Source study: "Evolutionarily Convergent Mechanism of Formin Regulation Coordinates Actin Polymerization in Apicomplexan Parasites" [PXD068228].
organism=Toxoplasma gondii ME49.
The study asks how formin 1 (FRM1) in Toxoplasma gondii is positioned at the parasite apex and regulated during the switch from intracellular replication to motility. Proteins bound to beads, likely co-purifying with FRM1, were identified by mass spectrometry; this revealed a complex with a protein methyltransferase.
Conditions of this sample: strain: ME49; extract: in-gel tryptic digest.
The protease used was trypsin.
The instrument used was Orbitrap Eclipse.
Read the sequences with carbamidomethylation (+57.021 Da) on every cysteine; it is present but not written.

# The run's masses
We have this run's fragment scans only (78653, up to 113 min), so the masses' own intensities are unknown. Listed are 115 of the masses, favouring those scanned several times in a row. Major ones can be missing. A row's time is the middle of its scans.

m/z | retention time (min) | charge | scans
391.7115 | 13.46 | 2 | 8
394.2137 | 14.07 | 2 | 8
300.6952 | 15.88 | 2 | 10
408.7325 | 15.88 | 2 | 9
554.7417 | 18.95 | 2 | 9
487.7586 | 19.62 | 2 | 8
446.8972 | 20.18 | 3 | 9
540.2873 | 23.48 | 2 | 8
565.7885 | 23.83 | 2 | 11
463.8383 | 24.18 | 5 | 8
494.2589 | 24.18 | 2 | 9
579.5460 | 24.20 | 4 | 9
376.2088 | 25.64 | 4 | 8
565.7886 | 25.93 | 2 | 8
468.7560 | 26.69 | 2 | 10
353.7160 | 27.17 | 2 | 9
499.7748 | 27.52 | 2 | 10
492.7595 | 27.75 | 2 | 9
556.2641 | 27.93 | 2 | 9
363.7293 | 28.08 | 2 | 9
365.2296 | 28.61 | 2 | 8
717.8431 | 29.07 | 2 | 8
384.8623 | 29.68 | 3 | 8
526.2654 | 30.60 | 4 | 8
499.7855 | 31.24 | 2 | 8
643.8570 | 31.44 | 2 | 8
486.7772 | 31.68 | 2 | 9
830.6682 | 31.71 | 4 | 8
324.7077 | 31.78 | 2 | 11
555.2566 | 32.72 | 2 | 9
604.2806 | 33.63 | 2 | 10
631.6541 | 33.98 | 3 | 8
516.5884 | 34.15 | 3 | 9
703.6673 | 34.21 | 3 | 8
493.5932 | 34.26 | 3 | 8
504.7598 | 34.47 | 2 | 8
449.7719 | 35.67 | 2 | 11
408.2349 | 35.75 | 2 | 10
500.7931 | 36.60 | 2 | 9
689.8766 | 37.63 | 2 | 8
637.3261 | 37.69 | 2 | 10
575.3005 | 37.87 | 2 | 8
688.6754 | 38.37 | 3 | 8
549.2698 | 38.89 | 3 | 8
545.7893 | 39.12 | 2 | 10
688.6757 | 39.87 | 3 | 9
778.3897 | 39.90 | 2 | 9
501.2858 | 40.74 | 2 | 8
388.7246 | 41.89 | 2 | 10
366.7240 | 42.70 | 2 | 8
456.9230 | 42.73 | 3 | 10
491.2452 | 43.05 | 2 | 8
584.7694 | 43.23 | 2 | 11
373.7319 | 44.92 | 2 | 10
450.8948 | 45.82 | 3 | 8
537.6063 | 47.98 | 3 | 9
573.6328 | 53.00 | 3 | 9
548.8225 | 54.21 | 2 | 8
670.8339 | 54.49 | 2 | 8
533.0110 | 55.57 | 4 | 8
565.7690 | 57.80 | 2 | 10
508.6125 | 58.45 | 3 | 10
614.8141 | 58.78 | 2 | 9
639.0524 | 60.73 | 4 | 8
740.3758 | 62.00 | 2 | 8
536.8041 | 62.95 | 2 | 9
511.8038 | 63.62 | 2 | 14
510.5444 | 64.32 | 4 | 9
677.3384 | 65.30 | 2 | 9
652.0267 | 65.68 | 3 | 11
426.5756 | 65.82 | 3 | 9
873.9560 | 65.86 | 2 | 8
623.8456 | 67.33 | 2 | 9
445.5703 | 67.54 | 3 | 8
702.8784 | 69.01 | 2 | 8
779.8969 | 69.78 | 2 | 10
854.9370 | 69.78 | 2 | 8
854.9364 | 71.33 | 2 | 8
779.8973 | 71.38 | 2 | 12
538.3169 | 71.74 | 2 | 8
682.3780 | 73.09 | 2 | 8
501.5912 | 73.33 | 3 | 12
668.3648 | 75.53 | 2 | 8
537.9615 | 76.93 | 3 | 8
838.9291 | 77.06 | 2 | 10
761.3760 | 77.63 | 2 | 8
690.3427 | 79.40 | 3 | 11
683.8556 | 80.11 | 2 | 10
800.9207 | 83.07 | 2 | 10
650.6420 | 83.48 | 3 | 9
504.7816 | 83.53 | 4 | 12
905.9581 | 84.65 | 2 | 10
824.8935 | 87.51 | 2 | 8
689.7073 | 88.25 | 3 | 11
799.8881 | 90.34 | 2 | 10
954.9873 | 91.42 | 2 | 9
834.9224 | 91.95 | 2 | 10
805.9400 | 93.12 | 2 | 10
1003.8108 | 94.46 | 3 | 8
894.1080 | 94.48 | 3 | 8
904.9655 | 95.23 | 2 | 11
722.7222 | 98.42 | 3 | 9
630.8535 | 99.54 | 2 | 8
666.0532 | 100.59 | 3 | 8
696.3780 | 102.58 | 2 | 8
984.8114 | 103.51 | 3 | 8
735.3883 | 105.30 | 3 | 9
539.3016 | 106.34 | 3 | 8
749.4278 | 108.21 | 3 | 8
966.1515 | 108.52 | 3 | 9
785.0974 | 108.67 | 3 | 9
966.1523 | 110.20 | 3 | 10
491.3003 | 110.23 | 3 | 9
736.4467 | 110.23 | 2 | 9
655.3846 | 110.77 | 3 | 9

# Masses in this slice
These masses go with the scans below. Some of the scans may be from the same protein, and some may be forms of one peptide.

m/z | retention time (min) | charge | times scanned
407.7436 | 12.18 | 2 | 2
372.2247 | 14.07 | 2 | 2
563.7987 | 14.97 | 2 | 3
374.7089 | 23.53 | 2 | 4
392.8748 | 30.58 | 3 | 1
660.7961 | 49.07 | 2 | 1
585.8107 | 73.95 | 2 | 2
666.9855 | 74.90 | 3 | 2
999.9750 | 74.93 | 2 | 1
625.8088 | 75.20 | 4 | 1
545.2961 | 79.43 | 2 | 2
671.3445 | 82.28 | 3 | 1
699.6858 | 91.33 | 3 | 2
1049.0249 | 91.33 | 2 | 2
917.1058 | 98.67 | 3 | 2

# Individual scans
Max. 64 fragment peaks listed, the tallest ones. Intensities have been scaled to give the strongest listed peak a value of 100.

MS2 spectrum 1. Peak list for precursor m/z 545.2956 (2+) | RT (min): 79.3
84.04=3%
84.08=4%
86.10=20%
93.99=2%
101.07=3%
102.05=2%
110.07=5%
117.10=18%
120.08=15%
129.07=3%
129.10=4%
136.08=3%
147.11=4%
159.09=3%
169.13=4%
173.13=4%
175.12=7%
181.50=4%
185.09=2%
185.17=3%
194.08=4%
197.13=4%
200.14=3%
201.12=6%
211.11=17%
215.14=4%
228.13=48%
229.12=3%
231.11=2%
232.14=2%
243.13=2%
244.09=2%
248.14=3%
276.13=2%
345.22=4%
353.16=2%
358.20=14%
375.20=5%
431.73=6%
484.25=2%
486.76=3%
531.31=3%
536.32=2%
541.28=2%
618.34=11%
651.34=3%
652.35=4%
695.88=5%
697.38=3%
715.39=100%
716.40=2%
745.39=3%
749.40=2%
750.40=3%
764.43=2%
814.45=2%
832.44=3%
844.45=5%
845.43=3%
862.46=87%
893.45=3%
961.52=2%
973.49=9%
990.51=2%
Fragment annotation: imm Q-NH3 84.04; imm L/I 86.10; imm Q 101.07; imm F 120.08; imm W 159.09; y1 175.12; internal-PS 185.09; a2 200.14; b2-NH3 211.11; b2 228.13; y2 232.14; internal-QF-CO 248.14; internal-QF 276.13; y3 345.22; y6++ 358.20; b3 375.20; y7++ 431.73; y8-H2O++ 486.76; y4 531.31; y5 618.34; y6-H2O 697.38; y6 715.39; y7-H2O 844.45; y7-NH3 845.43; y7 862.46; y8-NH3 973.49; y8 990.51
Rank 1: VQFPSWLGR, probability 99%

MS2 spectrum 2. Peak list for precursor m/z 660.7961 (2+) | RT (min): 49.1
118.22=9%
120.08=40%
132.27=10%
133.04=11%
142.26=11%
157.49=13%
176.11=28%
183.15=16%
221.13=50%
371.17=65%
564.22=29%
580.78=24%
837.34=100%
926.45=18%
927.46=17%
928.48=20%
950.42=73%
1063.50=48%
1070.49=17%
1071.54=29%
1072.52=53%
Fragment annotation: a1 133.04; b3 371.17; y4 564.22; y9++ 580.78; y6 837.34; y7 950.42; y8 1063.50
Rank 1: CPIICICNDR, probability 99%

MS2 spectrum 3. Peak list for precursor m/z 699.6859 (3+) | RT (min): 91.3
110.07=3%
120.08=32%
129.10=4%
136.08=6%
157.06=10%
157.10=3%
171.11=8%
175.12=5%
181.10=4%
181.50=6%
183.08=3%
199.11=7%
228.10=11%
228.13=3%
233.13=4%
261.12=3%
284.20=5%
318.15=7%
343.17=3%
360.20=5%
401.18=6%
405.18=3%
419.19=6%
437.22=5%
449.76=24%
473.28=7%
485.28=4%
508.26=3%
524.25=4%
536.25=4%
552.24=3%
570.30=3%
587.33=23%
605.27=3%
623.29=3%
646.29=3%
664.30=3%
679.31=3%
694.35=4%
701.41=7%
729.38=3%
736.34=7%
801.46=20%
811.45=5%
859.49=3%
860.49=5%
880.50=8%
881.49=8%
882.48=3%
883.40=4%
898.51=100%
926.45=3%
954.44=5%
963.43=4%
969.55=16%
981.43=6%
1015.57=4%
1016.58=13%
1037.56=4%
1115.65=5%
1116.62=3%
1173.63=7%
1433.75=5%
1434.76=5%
Fragment annotation: imm F 120.08; imm Y 136.08; b2-H2O 157.06; internal-PT-CO 171.11; y1 175.12; internal-PT-H2O 181.10; internal-PT 199.11; b3-H2O 228.10; internal-IN 228.13; internal-PY-CO 233.13; internal-PY 261.12; internal-PYG 318.15; y3-NH3 343.17; y3 360.20; internal-SPYG 405.18; internal-PSFS 419.19; y8++ 449.76; y4 473.28; y9++ 485.28; internal-PYGFA 536.25; y5-NH3 570.30; y5 587.33; b7-H2O 646.29; b7 664.30; internal-PSFSPY 679.31; y7 801.46; y8-H2O 880.50; y8-NH3 881.49; y8 898.51; b10-H2O 963.43; y9 969.55; b10 981.43; y10 1116.62; y11 1173.63; y13 1433.75; y13 13C 1434.76
Rank 1: SSAPSFSPYGFAPTINLNAR, probability 99%

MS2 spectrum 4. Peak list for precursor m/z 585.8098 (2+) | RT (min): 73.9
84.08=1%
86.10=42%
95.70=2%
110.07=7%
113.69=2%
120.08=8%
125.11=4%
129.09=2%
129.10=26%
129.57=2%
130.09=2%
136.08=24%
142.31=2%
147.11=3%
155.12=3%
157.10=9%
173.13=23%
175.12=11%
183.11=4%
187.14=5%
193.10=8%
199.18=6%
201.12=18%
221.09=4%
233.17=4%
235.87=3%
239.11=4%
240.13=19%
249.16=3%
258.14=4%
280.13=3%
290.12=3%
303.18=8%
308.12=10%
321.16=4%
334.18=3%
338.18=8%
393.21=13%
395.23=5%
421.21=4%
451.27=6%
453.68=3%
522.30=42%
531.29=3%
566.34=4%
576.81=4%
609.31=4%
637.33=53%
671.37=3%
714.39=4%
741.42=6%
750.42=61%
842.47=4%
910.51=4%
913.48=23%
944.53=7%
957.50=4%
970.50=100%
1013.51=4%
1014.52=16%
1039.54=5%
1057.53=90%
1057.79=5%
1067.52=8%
Fragment annotation: imm L/I 86.10; imm Y 136.08; a2 173.13; y1 175.12; b2-H2O 183.11; internal-GY-CO 193.10; b2 201.12; internal-GY 221.09; b3-H2O 240.13; b3 258.14; internal-SGY-H2O 290.12; internal-SGY 308.12; y2-NH3 321.16; y2 338.18; a4 393.21; b4 421.21; y3 451.27; y4 522.30; precursor-H2O++ 576.81; y5 637.33; y6 750.42; y7 913.48; y8 970.50; y9 1057.53
Rank 1: LSGYLDALYR, probability 99%

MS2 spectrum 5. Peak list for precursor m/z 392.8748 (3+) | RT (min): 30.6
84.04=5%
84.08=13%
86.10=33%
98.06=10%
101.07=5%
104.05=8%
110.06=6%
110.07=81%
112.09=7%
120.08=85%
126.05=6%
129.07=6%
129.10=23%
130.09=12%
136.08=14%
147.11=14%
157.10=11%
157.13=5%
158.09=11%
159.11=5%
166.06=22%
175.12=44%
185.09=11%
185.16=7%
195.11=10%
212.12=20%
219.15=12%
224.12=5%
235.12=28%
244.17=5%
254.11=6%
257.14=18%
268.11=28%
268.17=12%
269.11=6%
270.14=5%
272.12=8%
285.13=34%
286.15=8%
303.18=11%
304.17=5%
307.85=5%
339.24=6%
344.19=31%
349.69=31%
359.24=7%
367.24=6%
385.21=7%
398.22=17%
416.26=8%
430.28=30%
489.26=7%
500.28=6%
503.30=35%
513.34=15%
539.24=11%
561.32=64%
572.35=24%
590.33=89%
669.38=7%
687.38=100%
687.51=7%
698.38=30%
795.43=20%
Fragment annotation: imm L/I 86.10; imm M 104.05; imm H 110.07; imm R-NH3 112.09; imm F 120.08; y1-NH3 158.09; y1 175.12; internal-PP 195.11; internal-HP 235.12; a2 257.14; internal-HM 269.11; b2 285.13; y6++ 349.69; y3 359.24; y7++ 398.22; y4 430.28; y5 561.32; y6 698.38; y7 795.43
Rank 1: FHPPHMAALR, probability 99%

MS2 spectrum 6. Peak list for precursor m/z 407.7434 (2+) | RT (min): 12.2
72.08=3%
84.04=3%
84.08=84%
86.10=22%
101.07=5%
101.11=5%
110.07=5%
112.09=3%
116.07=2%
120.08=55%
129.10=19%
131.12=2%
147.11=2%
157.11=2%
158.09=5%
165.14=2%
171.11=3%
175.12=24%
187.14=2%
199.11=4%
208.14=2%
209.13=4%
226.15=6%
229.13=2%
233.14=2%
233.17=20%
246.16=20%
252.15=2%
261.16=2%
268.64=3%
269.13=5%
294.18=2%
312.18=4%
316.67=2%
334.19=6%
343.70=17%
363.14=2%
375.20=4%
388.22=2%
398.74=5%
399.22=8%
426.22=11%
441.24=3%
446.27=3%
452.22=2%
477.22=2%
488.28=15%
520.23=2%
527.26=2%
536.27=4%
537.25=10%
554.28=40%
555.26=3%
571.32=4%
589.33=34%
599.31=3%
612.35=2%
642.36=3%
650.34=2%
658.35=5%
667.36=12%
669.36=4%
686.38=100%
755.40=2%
Fragment annotation: imm E-H2O 84.04; imm K-NH3 84.08; imm L/I 86.10; a1 101.11; imm R-NH3 112.09; y1-H2O 157.11; y1-NH3 158.09; internal-PT-CO 171.11; y1 175.12; internal-PT 199.11; b2-H2O 208.14; b2-NH3 209.13; b2 226.15; y2-NH3 229.13; y2 246.16; y6++ 343.70; y3 375.20; precursor-H2O++ 398.74; internal-PTLE 441.24; y4 488.28; y5-H2O 571.32; y5 589.33; y6-NH3 669.36; y6 686.38
Rank 1: KPTLEAR, probability 99%

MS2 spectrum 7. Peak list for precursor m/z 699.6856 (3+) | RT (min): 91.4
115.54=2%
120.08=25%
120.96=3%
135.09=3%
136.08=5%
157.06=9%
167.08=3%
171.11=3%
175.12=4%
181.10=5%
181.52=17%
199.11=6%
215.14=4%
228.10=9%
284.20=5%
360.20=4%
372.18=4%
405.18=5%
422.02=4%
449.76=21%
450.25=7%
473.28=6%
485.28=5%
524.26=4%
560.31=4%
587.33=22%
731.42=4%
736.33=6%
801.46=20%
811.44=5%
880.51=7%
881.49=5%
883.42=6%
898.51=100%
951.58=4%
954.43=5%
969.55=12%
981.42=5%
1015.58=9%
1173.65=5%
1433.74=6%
Same precursor as scan 3 and at about the same time. The peaks in common include that scan's y5, y7, y8, y8++, y9, y9++, y11 and y13.
Fragment annotation: imm F 120.08; imm Y 136.08; b2-H2O 157.06; internal-PT-CO 171.11; y1 175.12; internal-PT-H2O 181.10; internal-PT 199.11; internal-TI 215.14; b3-H2O 228.10; y3 360.20; internal-SPYG 405.18; y8++ 449.76; y4 473.28; y9++ 485.28; y5 587.33; y7 801.46; y8-H2O 880.51; y8-NH3 881.49; y8 898.51; y9 969.55; b10 981.42; y11 1173.65; y13 1433.74
Rank 1: SSAPSFSPYGFAPTINLNAR, probability 99%

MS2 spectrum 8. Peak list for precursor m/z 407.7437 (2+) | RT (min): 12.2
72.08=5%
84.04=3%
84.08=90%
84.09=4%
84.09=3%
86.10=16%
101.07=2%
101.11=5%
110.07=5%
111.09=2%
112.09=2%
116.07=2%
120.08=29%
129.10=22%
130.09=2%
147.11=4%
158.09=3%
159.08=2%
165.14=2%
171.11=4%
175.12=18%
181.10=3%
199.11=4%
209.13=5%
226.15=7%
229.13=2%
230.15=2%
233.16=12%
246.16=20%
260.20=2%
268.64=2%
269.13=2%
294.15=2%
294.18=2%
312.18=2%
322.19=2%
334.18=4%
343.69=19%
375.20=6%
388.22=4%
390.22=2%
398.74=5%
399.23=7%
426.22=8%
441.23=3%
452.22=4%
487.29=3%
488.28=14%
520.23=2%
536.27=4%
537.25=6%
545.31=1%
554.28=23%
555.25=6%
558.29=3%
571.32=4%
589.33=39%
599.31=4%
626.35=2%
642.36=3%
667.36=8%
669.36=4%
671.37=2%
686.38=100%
Same precursor as scan 6 and at about the same time. The peaks in common include scan 6's b2, y1, y2, y3, y4, y5, y6 and y6++.
Fragment annotation: imm E-H2O 84.04; imm K-NH3 84.08; imm L/I 86.10; a1 101.11; imm R-NH3 112.09; y1-NH3 158.09; internal-PT-CO 171.11; y1 175.12; internal-PT-H2O 181.10; internal-PT 199.11; b2-NH3 209.13; b2 226.15; y2-NH3 229.13; y2 246.16; y6++ 343.69; y3 375.20; precursor-H2O++ 398.74; precursor-NH3++ 399.23; internal-PTLE 441.23; y4 488.28; y5-H2O 571.32; y5 589.33; y6-NH3 669.36; y6 686.38
Rank 1: KPTLEAR, probability 99%

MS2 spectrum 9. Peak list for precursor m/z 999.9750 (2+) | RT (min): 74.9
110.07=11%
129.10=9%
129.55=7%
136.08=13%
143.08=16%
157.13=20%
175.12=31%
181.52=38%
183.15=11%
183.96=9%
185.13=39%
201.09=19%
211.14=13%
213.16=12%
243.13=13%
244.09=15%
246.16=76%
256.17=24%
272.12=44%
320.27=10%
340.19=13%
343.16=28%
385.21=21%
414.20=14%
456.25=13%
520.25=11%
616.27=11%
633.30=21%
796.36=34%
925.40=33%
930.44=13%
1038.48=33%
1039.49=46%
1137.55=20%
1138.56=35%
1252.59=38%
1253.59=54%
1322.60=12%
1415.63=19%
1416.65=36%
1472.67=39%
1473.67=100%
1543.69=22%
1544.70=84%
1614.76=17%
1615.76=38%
Fragment annotation: imm Y 136.08; internal-AA 143.08; a2 157.13; y1 175.12; b2 185.13; internal-AE 201.09; internal-VL 213.16; internal-LE 243.13; y2 246.16; b3 256.17; internal-AAE 272.12; internal-AAEA 343.16; b4 385.21; b5 456.25; y6-NH3 616.27; y6 633.30; y7 796.36; y8 925.40; y9 1038.48; y10 1137.55; y11 1252.59; y11 13C 1253.59; y12 1415.63; y13 1472.67; y14 1543.69; y15 1614.76
Rank 1: LAAEAAGYDVLEYNASDAR, probability 99%

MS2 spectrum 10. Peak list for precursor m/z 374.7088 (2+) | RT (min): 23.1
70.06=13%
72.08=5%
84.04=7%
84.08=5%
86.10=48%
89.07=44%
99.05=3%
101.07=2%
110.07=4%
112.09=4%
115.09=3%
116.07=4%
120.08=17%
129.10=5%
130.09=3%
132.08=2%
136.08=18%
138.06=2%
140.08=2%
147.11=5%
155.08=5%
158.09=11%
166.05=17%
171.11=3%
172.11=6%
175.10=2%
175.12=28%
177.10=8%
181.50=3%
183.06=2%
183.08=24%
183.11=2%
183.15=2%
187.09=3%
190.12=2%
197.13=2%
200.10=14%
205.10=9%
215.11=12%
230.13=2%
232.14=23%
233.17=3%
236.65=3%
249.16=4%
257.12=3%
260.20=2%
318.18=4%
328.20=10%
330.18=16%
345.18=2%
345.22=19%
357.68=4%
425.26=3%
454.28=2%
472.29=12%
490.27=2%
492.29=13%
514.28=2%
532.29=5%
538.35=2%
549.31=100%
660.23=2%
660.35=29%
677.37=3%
Fragment annotation: imm Q-NH3 84.04; imm L/I 86.10; imm Q 101.07; imm R-NH3 112.09; imm F 120.08; y1-NH3 158.09; internal-LG 171.11; a2 172.11; y1 175.12; internal-GF-CO 177.10; b2-NH3 183.08; b2 200.10; internal-GF 205.10; y2-NH3 215.11; y2 232.14; b3 257.12; internal-GFL 318.18; y3-NH3 328.20; y3 345.22; y4 492.29; y5-NH3 532.29; y5 549.31; y6-NH3 660.35; y6 677.37
Rank 1: AQGFLGR, probability 99%

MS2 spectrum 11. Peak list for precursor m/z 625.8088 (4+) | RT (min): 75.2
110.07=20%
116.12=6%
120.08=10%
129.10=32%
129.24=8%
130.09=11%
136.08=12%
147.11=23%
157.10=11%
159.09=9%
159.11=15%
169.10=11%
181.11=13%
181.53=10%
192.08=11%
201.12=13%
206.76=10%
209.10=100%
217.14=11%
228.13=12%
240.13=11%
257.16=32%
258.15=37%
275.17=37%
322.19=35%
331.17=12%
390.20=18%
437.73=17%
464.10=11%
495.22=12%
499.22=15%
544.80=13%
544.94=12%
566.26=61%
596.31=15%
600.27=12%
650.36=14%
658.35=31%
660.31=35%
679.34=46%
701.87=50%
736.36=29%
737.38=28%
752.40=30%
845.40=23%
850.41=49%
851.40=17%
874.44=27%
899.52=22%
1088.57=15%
Fragment annotation: imm H 110.07; imm F 120.08; y1-H2O 129.10; y1-NH3 130.09; y1 147.11; a2 181.11; b2 209.10; internal-GGL 228.13; y2-H2O 257.16; y2-NH3 258.15; y2 275.17; b3 322.19; b6-H2O++ 331.17; y3 390.20; y7++ 437.73; b9++ 499.22; y9++ 544.80; b5 566.26; y5 650.36; y12++ 658.35; b6 679.34; y13++ 701.87; b7 736.36; y6 737.38; y14++ 752.40; b8 850.41; y7 874.44; y9 1088.57
Rank 1: AHIEDIGNM(ox)TSGGLTLHSFLDQK, probability 99%

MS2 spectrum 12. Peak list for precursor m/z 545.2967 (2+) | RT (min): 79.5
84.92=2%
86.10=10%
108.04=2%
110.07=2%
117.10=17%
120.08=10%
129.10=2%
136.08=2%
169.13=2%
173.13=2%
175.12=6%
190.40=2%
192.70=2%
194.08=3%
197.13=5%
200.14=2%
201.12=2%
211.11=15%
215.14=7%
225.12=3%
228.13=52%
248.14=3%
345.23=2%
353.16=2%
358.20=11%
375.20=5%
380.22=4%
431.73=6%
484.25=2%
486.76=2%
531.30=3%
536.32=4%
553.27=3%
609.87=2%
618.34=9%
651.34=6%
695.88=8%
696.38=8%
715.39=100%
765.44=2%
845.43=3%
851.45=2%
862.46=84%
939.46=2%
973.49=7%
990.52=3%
The same precursor as scan 1 and at about the same time. Recurring here: scan 1's y3, y4, y5, y6, y6++, y7, y7++ and y8.
Fragment annotation: imm L/I 86.10; imm F 120.08; y1 175.12; a2 200.14; b2-NH3 211.11; b2 228.13; y3 345.23; y6++ 358.20; b3 375.20; y7++ 431.73; y4 531.30; y5 618.34; y6 715.39; y7-NH3 845.43; y7 862.46; y8-NH3 973.49; y8 990.52
Rank 1: VQFPSWLGR, probability 99%

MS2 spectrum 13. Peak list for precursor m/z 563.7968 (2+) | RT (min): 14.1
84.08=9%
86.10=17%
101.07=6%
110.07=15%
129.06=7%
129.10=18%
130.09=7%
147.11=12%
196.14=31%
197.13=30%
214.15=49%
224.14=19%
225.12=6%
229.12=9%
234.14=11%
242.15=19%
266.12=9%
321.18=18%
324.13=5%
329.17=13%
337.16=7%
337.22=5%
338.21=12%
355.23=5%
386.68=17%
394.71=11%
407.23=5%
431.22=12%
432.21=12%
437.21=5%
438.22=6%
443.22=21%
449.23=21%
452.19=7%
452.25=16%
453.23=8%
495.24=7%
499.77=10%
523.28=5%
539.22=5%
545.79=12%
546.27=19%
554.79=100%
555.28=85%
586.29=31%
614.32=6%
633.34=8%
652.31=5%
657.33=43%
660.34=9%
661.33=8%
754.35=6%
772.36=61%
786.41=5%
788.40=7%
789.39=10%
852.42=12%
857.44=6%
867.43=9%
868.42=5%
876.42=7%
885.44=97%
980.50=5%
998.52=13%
Fragment annotation: imm K-NH3 84.08; imm L/I 86.10; a1 101.07; imm H 110.07; y1-H2O 129.10; y1-NH3 130.09; y1 147.11; a2 214.15; b2-H2O 224.14; b2-NH3 225.12; internal-LD 229.12; y2 234.14; b2 242.15; internal-HQ 266.12; y3 321.18; internal-DAH 324.13; y6++ 329.17; internal-AHQ 337.16; b3-H2O 337.22; b3-NH3 338.21; b3 355.23; y7++ 386.68; b7-H2O++ 394.71; y4-H2O 431.22; y4-NH3 432.21; internal-LDAH 437.21; b8-H2O++ 438.22; y8++ 443.22; y4 449.23; internal-DAHQ 452.19; b4-H2O 452.25; b4-NH3 453.23; y9++ 499.77; b5-H2O 523.28; precursor-H2O++ 554.79; precursor-NH3++ 555.28; y5 586.29; y6 657.33; b6-H2O 660.34; b6-NH3 661.33; y7-H2O 754.35; y7 772.36; b7-H2O 788.40; b7-NH3 789.39; y8-H2O 867.43; y8-NH3 868.42; b8-NH3 876.42; y8 885.44; y9 998.52
Rank 1: QLLDAHQSSK, probability 99%

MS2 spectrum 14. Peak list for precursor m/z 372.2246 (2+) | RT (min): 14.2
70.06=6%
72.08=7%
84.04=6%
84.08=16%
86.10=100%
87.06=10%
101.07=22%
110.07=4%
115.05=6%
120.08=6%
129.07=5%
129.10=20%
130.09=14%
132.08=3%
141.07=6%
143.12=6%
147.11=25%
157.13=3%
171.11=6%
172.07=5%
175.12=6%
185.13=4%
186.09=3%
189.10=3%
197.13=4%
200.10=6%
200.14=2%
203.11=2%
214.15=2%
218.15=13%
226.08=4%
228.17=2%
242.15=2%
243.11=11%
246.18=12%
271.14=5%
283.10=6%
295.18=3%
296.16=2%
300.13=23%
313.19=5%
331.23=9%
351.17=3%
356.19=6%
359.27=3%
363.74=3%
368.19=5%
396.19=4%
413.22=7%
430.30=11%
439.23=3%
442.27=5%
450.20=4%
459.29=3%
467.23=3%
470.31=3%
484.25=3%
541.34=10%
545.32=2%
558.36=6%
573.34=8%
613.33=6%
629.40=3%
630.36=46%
Fragment annotation: imm V 72.08; imm Q-NH3 84.04; imm K-NH3 84.08; imm L/I 86.10; a2 87.06; imm Q 101.07; b2 115.05; y1-H2O 129.10; y1-NH3 130.09; y1 147.11; b3 186.09; y2-H2O 228.17; y2 246.18; internal-AQA 271.14; internal-QAI 313.19; y3 359.27; y4 430.30; y5-NH3 541.34; y5 558.36; y6 629.40
Rank 1: GGAQAIVK, probability 99%

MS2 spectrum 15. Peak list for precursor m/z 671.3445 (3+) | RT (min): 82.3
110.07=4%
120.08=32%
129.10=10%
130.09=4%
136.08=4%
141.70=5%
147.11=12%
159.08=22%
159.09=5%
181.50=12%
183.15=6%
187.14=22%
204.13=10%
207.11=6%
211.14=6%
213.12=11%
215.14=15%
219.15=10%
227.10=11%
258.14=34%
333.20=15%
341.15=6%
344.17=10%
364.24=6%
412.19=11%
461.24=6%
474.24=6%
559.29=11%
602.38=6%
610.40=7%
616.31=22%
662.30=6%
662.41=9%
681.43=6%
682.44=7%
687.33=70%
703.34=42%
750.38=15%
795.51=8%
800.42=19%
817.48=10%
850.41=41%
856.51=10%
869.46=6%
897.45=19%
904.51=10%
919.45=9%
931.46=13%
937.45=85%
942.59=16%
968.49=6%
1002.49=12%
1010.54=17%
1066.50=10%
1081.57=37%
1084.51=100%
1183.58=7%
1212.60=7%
Fragment annotation: imm H 110.07; imm F 120.08; y1-H2O 129.10; y1-NH3 130.09; y1 147.11; y2-H2O 258.14; internal-PEN 341.15; y6++ 344.17; b3 364.24; y6 687.33; b6 750.38; y7 800.42; b7 897.45; y8 931.46; y9 1002.49; b8 1010.54; b9 1081.57; b10 1212.60
Rank 1: ILHEQEFLAMLPENAEK, probability 99%
Another precursor seems to contribute: TGVFSFSGPEWK (2+, m/z 671.33): b2 159.08; y2 333.20; y4 559.29; y5 616.31; y6 703.34; y7 850.41; y8 937.45; y9 1084.51; y10 1183.58

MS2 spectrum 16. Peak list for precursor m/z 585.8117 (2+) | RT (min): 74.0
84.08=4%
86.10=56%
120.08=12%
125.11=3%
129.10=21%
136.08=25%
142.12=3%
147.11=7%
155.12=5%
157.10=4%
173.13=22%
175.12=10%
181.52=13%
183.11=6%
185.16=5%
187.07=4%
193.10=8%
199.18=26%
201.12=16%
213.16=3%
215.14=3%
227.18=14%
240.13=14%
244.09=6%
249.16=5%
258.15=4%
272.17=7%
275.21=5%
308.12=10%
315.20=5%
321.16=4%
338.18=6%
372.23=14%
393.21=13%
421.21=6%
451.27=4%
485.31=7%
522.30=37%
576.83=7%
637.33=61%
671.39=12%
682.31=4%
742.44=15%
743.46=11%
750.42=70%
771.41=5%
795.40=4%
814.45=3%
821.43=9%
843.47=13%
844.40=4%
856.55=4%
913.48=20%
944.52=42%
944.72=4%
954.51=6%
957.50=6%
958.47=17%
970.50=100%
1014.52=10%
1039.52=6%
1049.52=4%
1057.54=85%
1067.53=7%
The same precursor as scan 4 and at about the same time. The peaks in common include scan 4's y2, y3, y4, y5, y6, y7, y8 and y9.
Fragment annotation: imm L/I 86.10; imm Y 136.08; a2 173.13; y1 175.12; b2-H2O 183.11; internal-DA 187.07; b2 201.12; b3-H2O 240.13; b3 258.15; internal-SGY 308.12; y2-NH3 321.16; y2 338.18; a4 393.21; b4 421.21; y3 451.27; y4 522.30; y5 637.33; y6 750.42; y7 913.48; y8 970.50; y9-H2O 1039.52; y9 1057.54
Rank 1: LSGYLDALYR, probability 99%
Another precursor seems to contribute: LLTTAWLGPAK (2+, m/z 585.85): y1 147.11; b2 227.18; y3 315.20; y4 372.23; y5 485.31; y6 671.39; y8 843.47; y9 944.52

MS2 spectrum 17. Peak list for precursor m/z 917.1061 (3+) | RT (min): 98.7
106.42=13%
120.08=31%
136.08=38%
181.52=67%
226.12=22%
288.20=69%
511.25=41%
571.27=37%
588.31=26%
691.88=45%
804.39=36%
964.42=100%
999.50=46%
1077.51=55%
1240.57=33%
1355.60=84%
Fragment annotation: imm Y 136.08; y2 288.20; internal-PQAVD 511.25; b6 571.27; y6 588.31; y8 804.39; y9 964.42; b10 999.50; y10 1077.51; y11 1240.57; y12 1355.60
Rank 1: IAAAEDLSLDPQAVDYLCESAGGDLR, probability 90%

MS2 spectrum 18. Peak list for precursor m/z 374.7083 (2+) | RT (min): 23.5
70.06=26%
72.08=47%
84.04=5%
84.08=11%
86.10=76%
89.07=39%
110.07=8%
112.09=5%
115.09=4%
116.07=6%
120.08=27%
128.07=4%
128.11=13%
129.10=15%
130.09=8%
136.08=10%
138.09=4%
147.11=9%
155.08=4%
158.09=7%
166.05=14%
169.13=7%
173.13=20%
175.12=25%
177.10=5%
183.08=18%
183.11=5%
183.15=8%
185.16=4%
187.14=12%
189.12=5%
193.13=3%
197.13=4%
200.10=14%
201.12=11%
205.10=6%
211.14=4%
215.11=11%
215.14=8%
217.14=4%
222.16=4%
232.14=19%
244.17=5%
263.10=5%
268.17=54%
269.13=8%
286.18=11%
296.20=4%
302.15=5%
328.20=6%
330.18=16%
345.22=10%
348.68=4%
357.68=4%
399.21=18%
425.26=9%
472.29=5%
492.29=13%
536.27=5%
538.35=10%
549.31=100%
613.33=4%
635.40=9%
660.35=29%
Same precursor as scan 10 and at about the same time. Shared peaks include that scan's b2, y1, y2, y3, y4 and y5.
Fragment annotation: imm Q-NH3 84.04; imm L/I 86.10; imm R-NH3 112.09; imm F 120.08; y1-NH3 158.09; y1 175.12; internal-GF-CO 177.10; b2-NH3 183.08; b2 200.10; internal-GF 205.10; y2-NH3 215.11; y2 232.14; y3-NH3 328.20; y3 345.22; y4 492.29; y5 549.31; y6-NH3 660.35
Rank 1: AQGFLGR, probability 99%

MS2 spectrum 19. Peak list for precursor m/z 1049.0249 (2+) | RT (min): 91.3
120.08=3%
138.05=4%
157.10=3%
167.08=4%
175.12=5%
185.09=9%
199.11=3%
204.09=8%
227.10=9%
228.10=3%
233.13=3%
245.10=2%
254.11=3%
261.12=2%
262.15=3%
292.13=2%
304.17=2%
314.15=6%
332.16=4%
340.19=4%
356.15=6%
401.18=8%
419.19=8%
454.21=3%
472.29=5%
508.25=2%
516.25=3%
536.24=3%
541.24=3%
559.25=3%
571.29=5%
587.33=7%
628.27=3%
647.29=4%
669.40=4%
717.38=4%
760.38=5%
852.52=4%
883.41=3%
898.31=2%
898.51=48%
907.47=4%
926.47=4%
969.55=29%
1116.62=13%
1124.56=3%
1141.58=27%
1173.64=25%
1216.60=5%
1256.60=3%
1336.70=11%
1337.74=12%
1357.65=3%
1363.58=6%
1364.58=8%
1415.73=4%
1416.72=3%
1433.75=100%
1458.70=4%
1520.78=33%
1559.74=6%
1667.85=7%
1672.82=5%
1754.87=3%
Same neutral mass as scan 7, at another charge and at about the same time. The peaks in common include scan 7's y1, y5, y8, y9, y11 and y13.
Fragment annotation: imm F 120.08; internal-PS-CO 157.10; internal-PS-H2O 167.08; y1 175.12; internal-PS 185.09; internal-PT 199.11; b3-H2O 228.10; internal-PY-CO 233.13; internal-PY 261.12; internal-PSF-H2O 314.15; internal-PSF 332.16; internal-PSFS 419.19; internal-PSFSP 516.25; b6-H2O 559.25; y5 587.33; y13++ 717.38; y8 898.51; y17++ 926.47; y9 969.55; y10 1116.62; y11 1173.64; y12 1336.70; y13-H2O 1415.73; y13-NH3 1416.72; y13 1433.75; y14 1520.78; y15 1667.85
Rank 1: SSAPSFSPYGFAPTINLNAR, probability 99%
Another precursor seems to contribute: ANSPELTPEEYQLLTTTDPHFLQSAEGR (3+, m/z 1048.84): y8 907.47; y10 1141.58; y11 1256.60; y12 1357.65; y13 1458.70; y14 1559.74; y15 1672.82

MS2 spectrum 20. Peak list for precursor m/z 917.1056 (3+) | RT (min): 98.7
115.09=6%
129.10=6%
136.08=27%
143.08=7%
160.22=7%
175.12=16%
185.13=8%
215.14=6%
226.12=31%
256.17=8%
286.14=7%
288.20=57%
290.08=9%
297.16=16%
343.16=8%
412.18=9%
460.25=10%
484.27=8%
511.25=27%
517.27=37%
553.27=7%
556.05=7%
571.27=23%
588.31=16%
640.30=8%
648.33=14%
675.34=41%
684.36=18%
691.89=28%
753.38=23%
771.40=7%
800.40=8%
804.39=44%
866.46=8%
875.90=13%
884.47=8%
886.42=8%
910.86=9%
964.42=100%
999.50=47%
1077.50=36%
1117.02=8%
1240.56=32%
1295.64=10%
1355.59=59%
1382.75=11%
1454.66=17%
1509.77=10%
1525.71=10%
Same precursor as scan 17 and at about the same time. Shared peaks include that scan's b10, y2, y6, y8, y9, y10, y11 and y12.
Fragment annotation: internal-AA-CO 115.09; imm Y 136.08; internal-AA 143.08; y1 175.12; b2 185.13; internal-PQ 226.12; b3 256.17; internal-AVD 286.14; y2 288.20; internal-CE 290.08; internal-PQA 297.16; internal-AAAE 343.16; y4 460.25; internal-PQAVD 511.25; y5 517.27; b6-H2O 553.27; b6 571.27; y6 588.31; y7 675.34; b7 684.36; b8-H2O 753.38; b8 771.40; y8 804.39; b9-H2O 866.46; y16++ 875.90; b9 884.47; y9 964.42; b10 999.50; y10 1077.50; y11 1240.56; b13 1295.64; y12 1355.59; y13 1454.66; b15 1509.77; y14 1525.71
Rank 1: IAAAEDLSLDPQAVDYLCESAGGDLR, probability 99%

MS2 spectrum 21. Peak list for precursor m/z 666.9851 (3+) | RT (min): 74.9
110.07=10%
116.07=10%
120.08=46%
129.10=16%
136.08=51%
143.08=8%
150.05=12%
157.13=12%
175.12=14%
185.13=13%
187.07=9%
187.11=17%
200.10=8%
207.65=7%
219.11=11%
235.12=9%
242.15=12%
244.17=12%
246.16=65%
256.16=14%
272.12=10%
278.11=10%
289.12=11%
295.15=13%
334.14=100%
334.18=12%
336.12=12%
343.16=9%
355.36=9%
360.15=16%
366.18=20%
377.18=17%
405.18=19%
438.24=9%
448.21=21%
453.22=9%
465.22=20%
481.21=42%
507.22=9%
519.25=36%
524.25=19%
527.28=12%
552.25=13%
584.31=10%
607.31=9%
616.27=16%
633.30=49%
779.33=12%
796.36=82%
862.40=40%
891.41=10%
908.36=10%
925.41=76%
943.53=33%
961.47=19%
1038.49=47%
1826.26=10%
The same neutral mass as scan 9, at another charge and at about the same time. The peaks in common include scan 9's b2, b3, y1, y2, y6, y7, y8 and y9.
Fragment annotation: imm Y 136.08; internal-AA 143.08; a2 157.13; y1 175.12; b2 185.13; internal-DA 187.07; internal-AAG 200.10; y2 246.16; b3 256.16; internal-AAE 272.12; internal-YN 278.11; internal-GYD 336.12; internal-AAEA 343.16; b5-H2O 438.24; y4 448.21; y5 519.25; b6 527.28; b7 584.31; y6-NH3 616.27; y6 633.30; y7-NH3 779.33; y7 796.36; b9 862.40; y8 925.41; b10 961.47; y9 1038.49
Rank 1: LAAEAAGYDVLEYNASDAR, probability 99%

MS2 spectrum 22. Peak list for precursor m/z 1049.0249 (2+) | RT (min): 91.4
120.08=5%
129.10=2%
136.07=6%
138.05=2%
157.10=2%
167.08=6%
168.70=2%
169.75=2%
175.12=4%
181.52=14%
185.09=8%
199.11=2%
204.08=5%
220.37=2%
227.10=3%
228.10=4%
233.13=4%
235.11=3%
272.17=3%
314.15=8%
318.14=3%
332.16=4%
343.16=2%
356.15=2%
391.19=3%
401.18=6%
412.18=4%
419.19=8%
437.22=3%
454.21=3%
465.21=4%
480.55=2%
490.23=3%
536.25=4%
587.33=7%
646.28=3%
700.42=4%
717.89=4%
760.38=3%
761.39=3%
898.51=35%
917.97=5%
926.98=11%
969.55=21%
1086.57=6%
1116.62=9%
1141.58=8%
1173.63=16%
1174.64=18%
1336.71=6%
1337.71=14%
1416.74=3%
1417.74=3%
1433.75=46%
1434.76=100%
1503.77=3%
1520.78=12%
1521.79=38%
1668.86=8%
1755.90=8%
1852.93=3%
The same precursor as scan 19 and at about the same time. Shared peaks include scan 19's y1, y5, y8, y9, y10, y11, y13 and y14.
Fragment annotation: imm F 120.08; imm Y 136.07; y1 175.12; b3-H2O 228.10; internal-PSF-H2O 314.15; internal-PYG 318.14; internal-PSF 332.16; b4 343.16; b5-H2O 412.18; internal-PSFS 419.19; internal-PYGF 465.21; internal-PYGFA 536.25; y5 587.33; b7-H2O 646.28; y6 700.42; y8 898.51; y17-NH3++ 917.97; y9 969.55; y10 1116.62; y11 1173.63; y11 13C 1174.64; y13 1433.75; y14-NH3 1503.77; y14 1520.78
Rank 1: SSAPSFSPYGFAPTINLNAR, probability 99%

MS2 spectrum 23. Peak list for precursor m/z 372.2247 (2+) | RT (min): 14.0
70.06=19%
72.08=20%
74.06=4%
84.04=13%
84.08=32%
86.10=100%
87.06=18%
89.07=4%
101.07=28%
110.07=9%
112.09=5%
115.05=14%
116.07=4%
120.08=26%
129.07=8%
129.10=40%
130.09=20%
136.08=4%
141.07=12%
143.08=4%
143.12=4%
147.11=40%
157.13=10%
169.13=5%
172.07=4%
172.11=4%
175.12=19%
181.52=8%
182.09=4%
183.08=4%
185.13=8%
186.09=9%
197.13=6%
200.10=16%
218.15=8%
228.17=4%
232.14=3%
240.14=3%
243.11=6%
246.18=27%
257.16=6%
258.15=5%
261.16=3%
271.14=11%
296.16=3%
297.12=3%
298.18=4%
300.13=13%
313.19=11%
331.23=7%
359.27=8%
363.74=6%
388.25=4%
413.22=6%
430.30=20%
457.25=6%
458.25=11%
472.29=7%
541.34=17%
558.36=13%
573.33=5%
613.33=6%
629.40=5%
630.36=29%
Same precursor as scan 14 and at about the same time. Shared peaks include that scan's b2, b3, y1, y2, y3, y4, y5 and y6.
Fragment annotation: imm V 72.08; imm Q-NH3 84.04; imm K-NH3 84.08; imm L/I 86.10; a2 87.06; imm Q 101.07; b2 115.05; y1-H2O 129.10; y1-NH3 130.09; y1 147.11; b3 186.09; y2-H2O 228.17; y2 246.18; internal-AQA 271.14; b4-NH3 297.12; internal-QAI 313.19; y3 359.27; y4 430.30; y5-NH3 541.34; y5 558.36; y6 629.40
Rank 1: GGAQAIVK, probability 98%

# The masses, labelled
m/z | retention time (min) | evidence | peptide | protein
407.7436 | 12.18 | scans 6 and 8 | KPTLEAR | Replication factor C subunit 1 (S8GEA3)
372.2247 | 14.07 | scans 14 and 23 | GGAQAIVK | Replication factor C subunit 1 (S8GEA3)
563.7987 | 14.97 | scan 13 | QLLDAHQSSK | Replication factor C subunit 1 (S8GEA3)
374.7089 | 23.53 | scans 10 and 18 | AQGFLGR | Replication factor C subunit 1 (S8GEA3)
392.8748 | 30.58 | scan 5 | FHPPHMAALR | Replication factor C subunit 1 (S8GEA3)
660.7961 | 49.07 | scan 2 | CPIICICNDR | Replication factor C subunit 1 (S8GEA3)
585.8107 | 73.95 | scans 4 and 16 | LSGYLDALYR | Replication factor C subunit 1 (S8GEA3)
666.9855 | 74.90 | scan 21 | LAAEAAGYDVLEYNASDAR | Replication factor C subunit 1 (S8GEA3)
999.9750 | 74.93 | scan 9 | LAAEAAGYDVLEYNASDAR | Replication factor C subunit 1 (S8GEA3)
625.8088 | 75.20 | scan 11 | AHIEDIGNM(ox)TSGGLTLHSFLDQK | Replication factor C subunit 1 (S8GEA3)
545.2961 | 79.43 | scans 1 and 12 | VQFPSWLGR | Replication factor C subunit 1 (S8GEA3)
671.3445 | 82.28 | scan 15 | ILHEQEFLAMLPENAEK | Replication factor C subunit 1 (S8GEA3)
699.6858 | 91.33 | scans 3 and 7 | SSAPSFSPYGFAPTINLNAR | Replication factor C subunit 1 (S8GEA3)
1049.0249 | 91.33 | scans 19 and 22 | SSAPSFSPYGFAPTINLNAR | Replication factor C subunit 1 (S8GEA3)
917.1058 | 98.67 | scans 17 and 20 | IAAAEDLSLDPQAVDYLCESAGGDLR | Replication factor C subunit 1 (S8GEA3)

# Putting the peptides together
- Scans 1, 2, 3, 4, 5, 6, 7, 8, 9, 10, 11, 12, 13, 14, 15, 16, 17, 18, 19, 20, 21, 22 and 23: 13 peptides of Replication factor C subunit 1 (TGME49_235170, S8GEA3). These scans cover residues 546-569, 652-671, 689-707, 710-732, 766-773, 780-789, 806-815, 821-846, 896-905, 1029-1044 and 1077-1086 of its 1260 residues.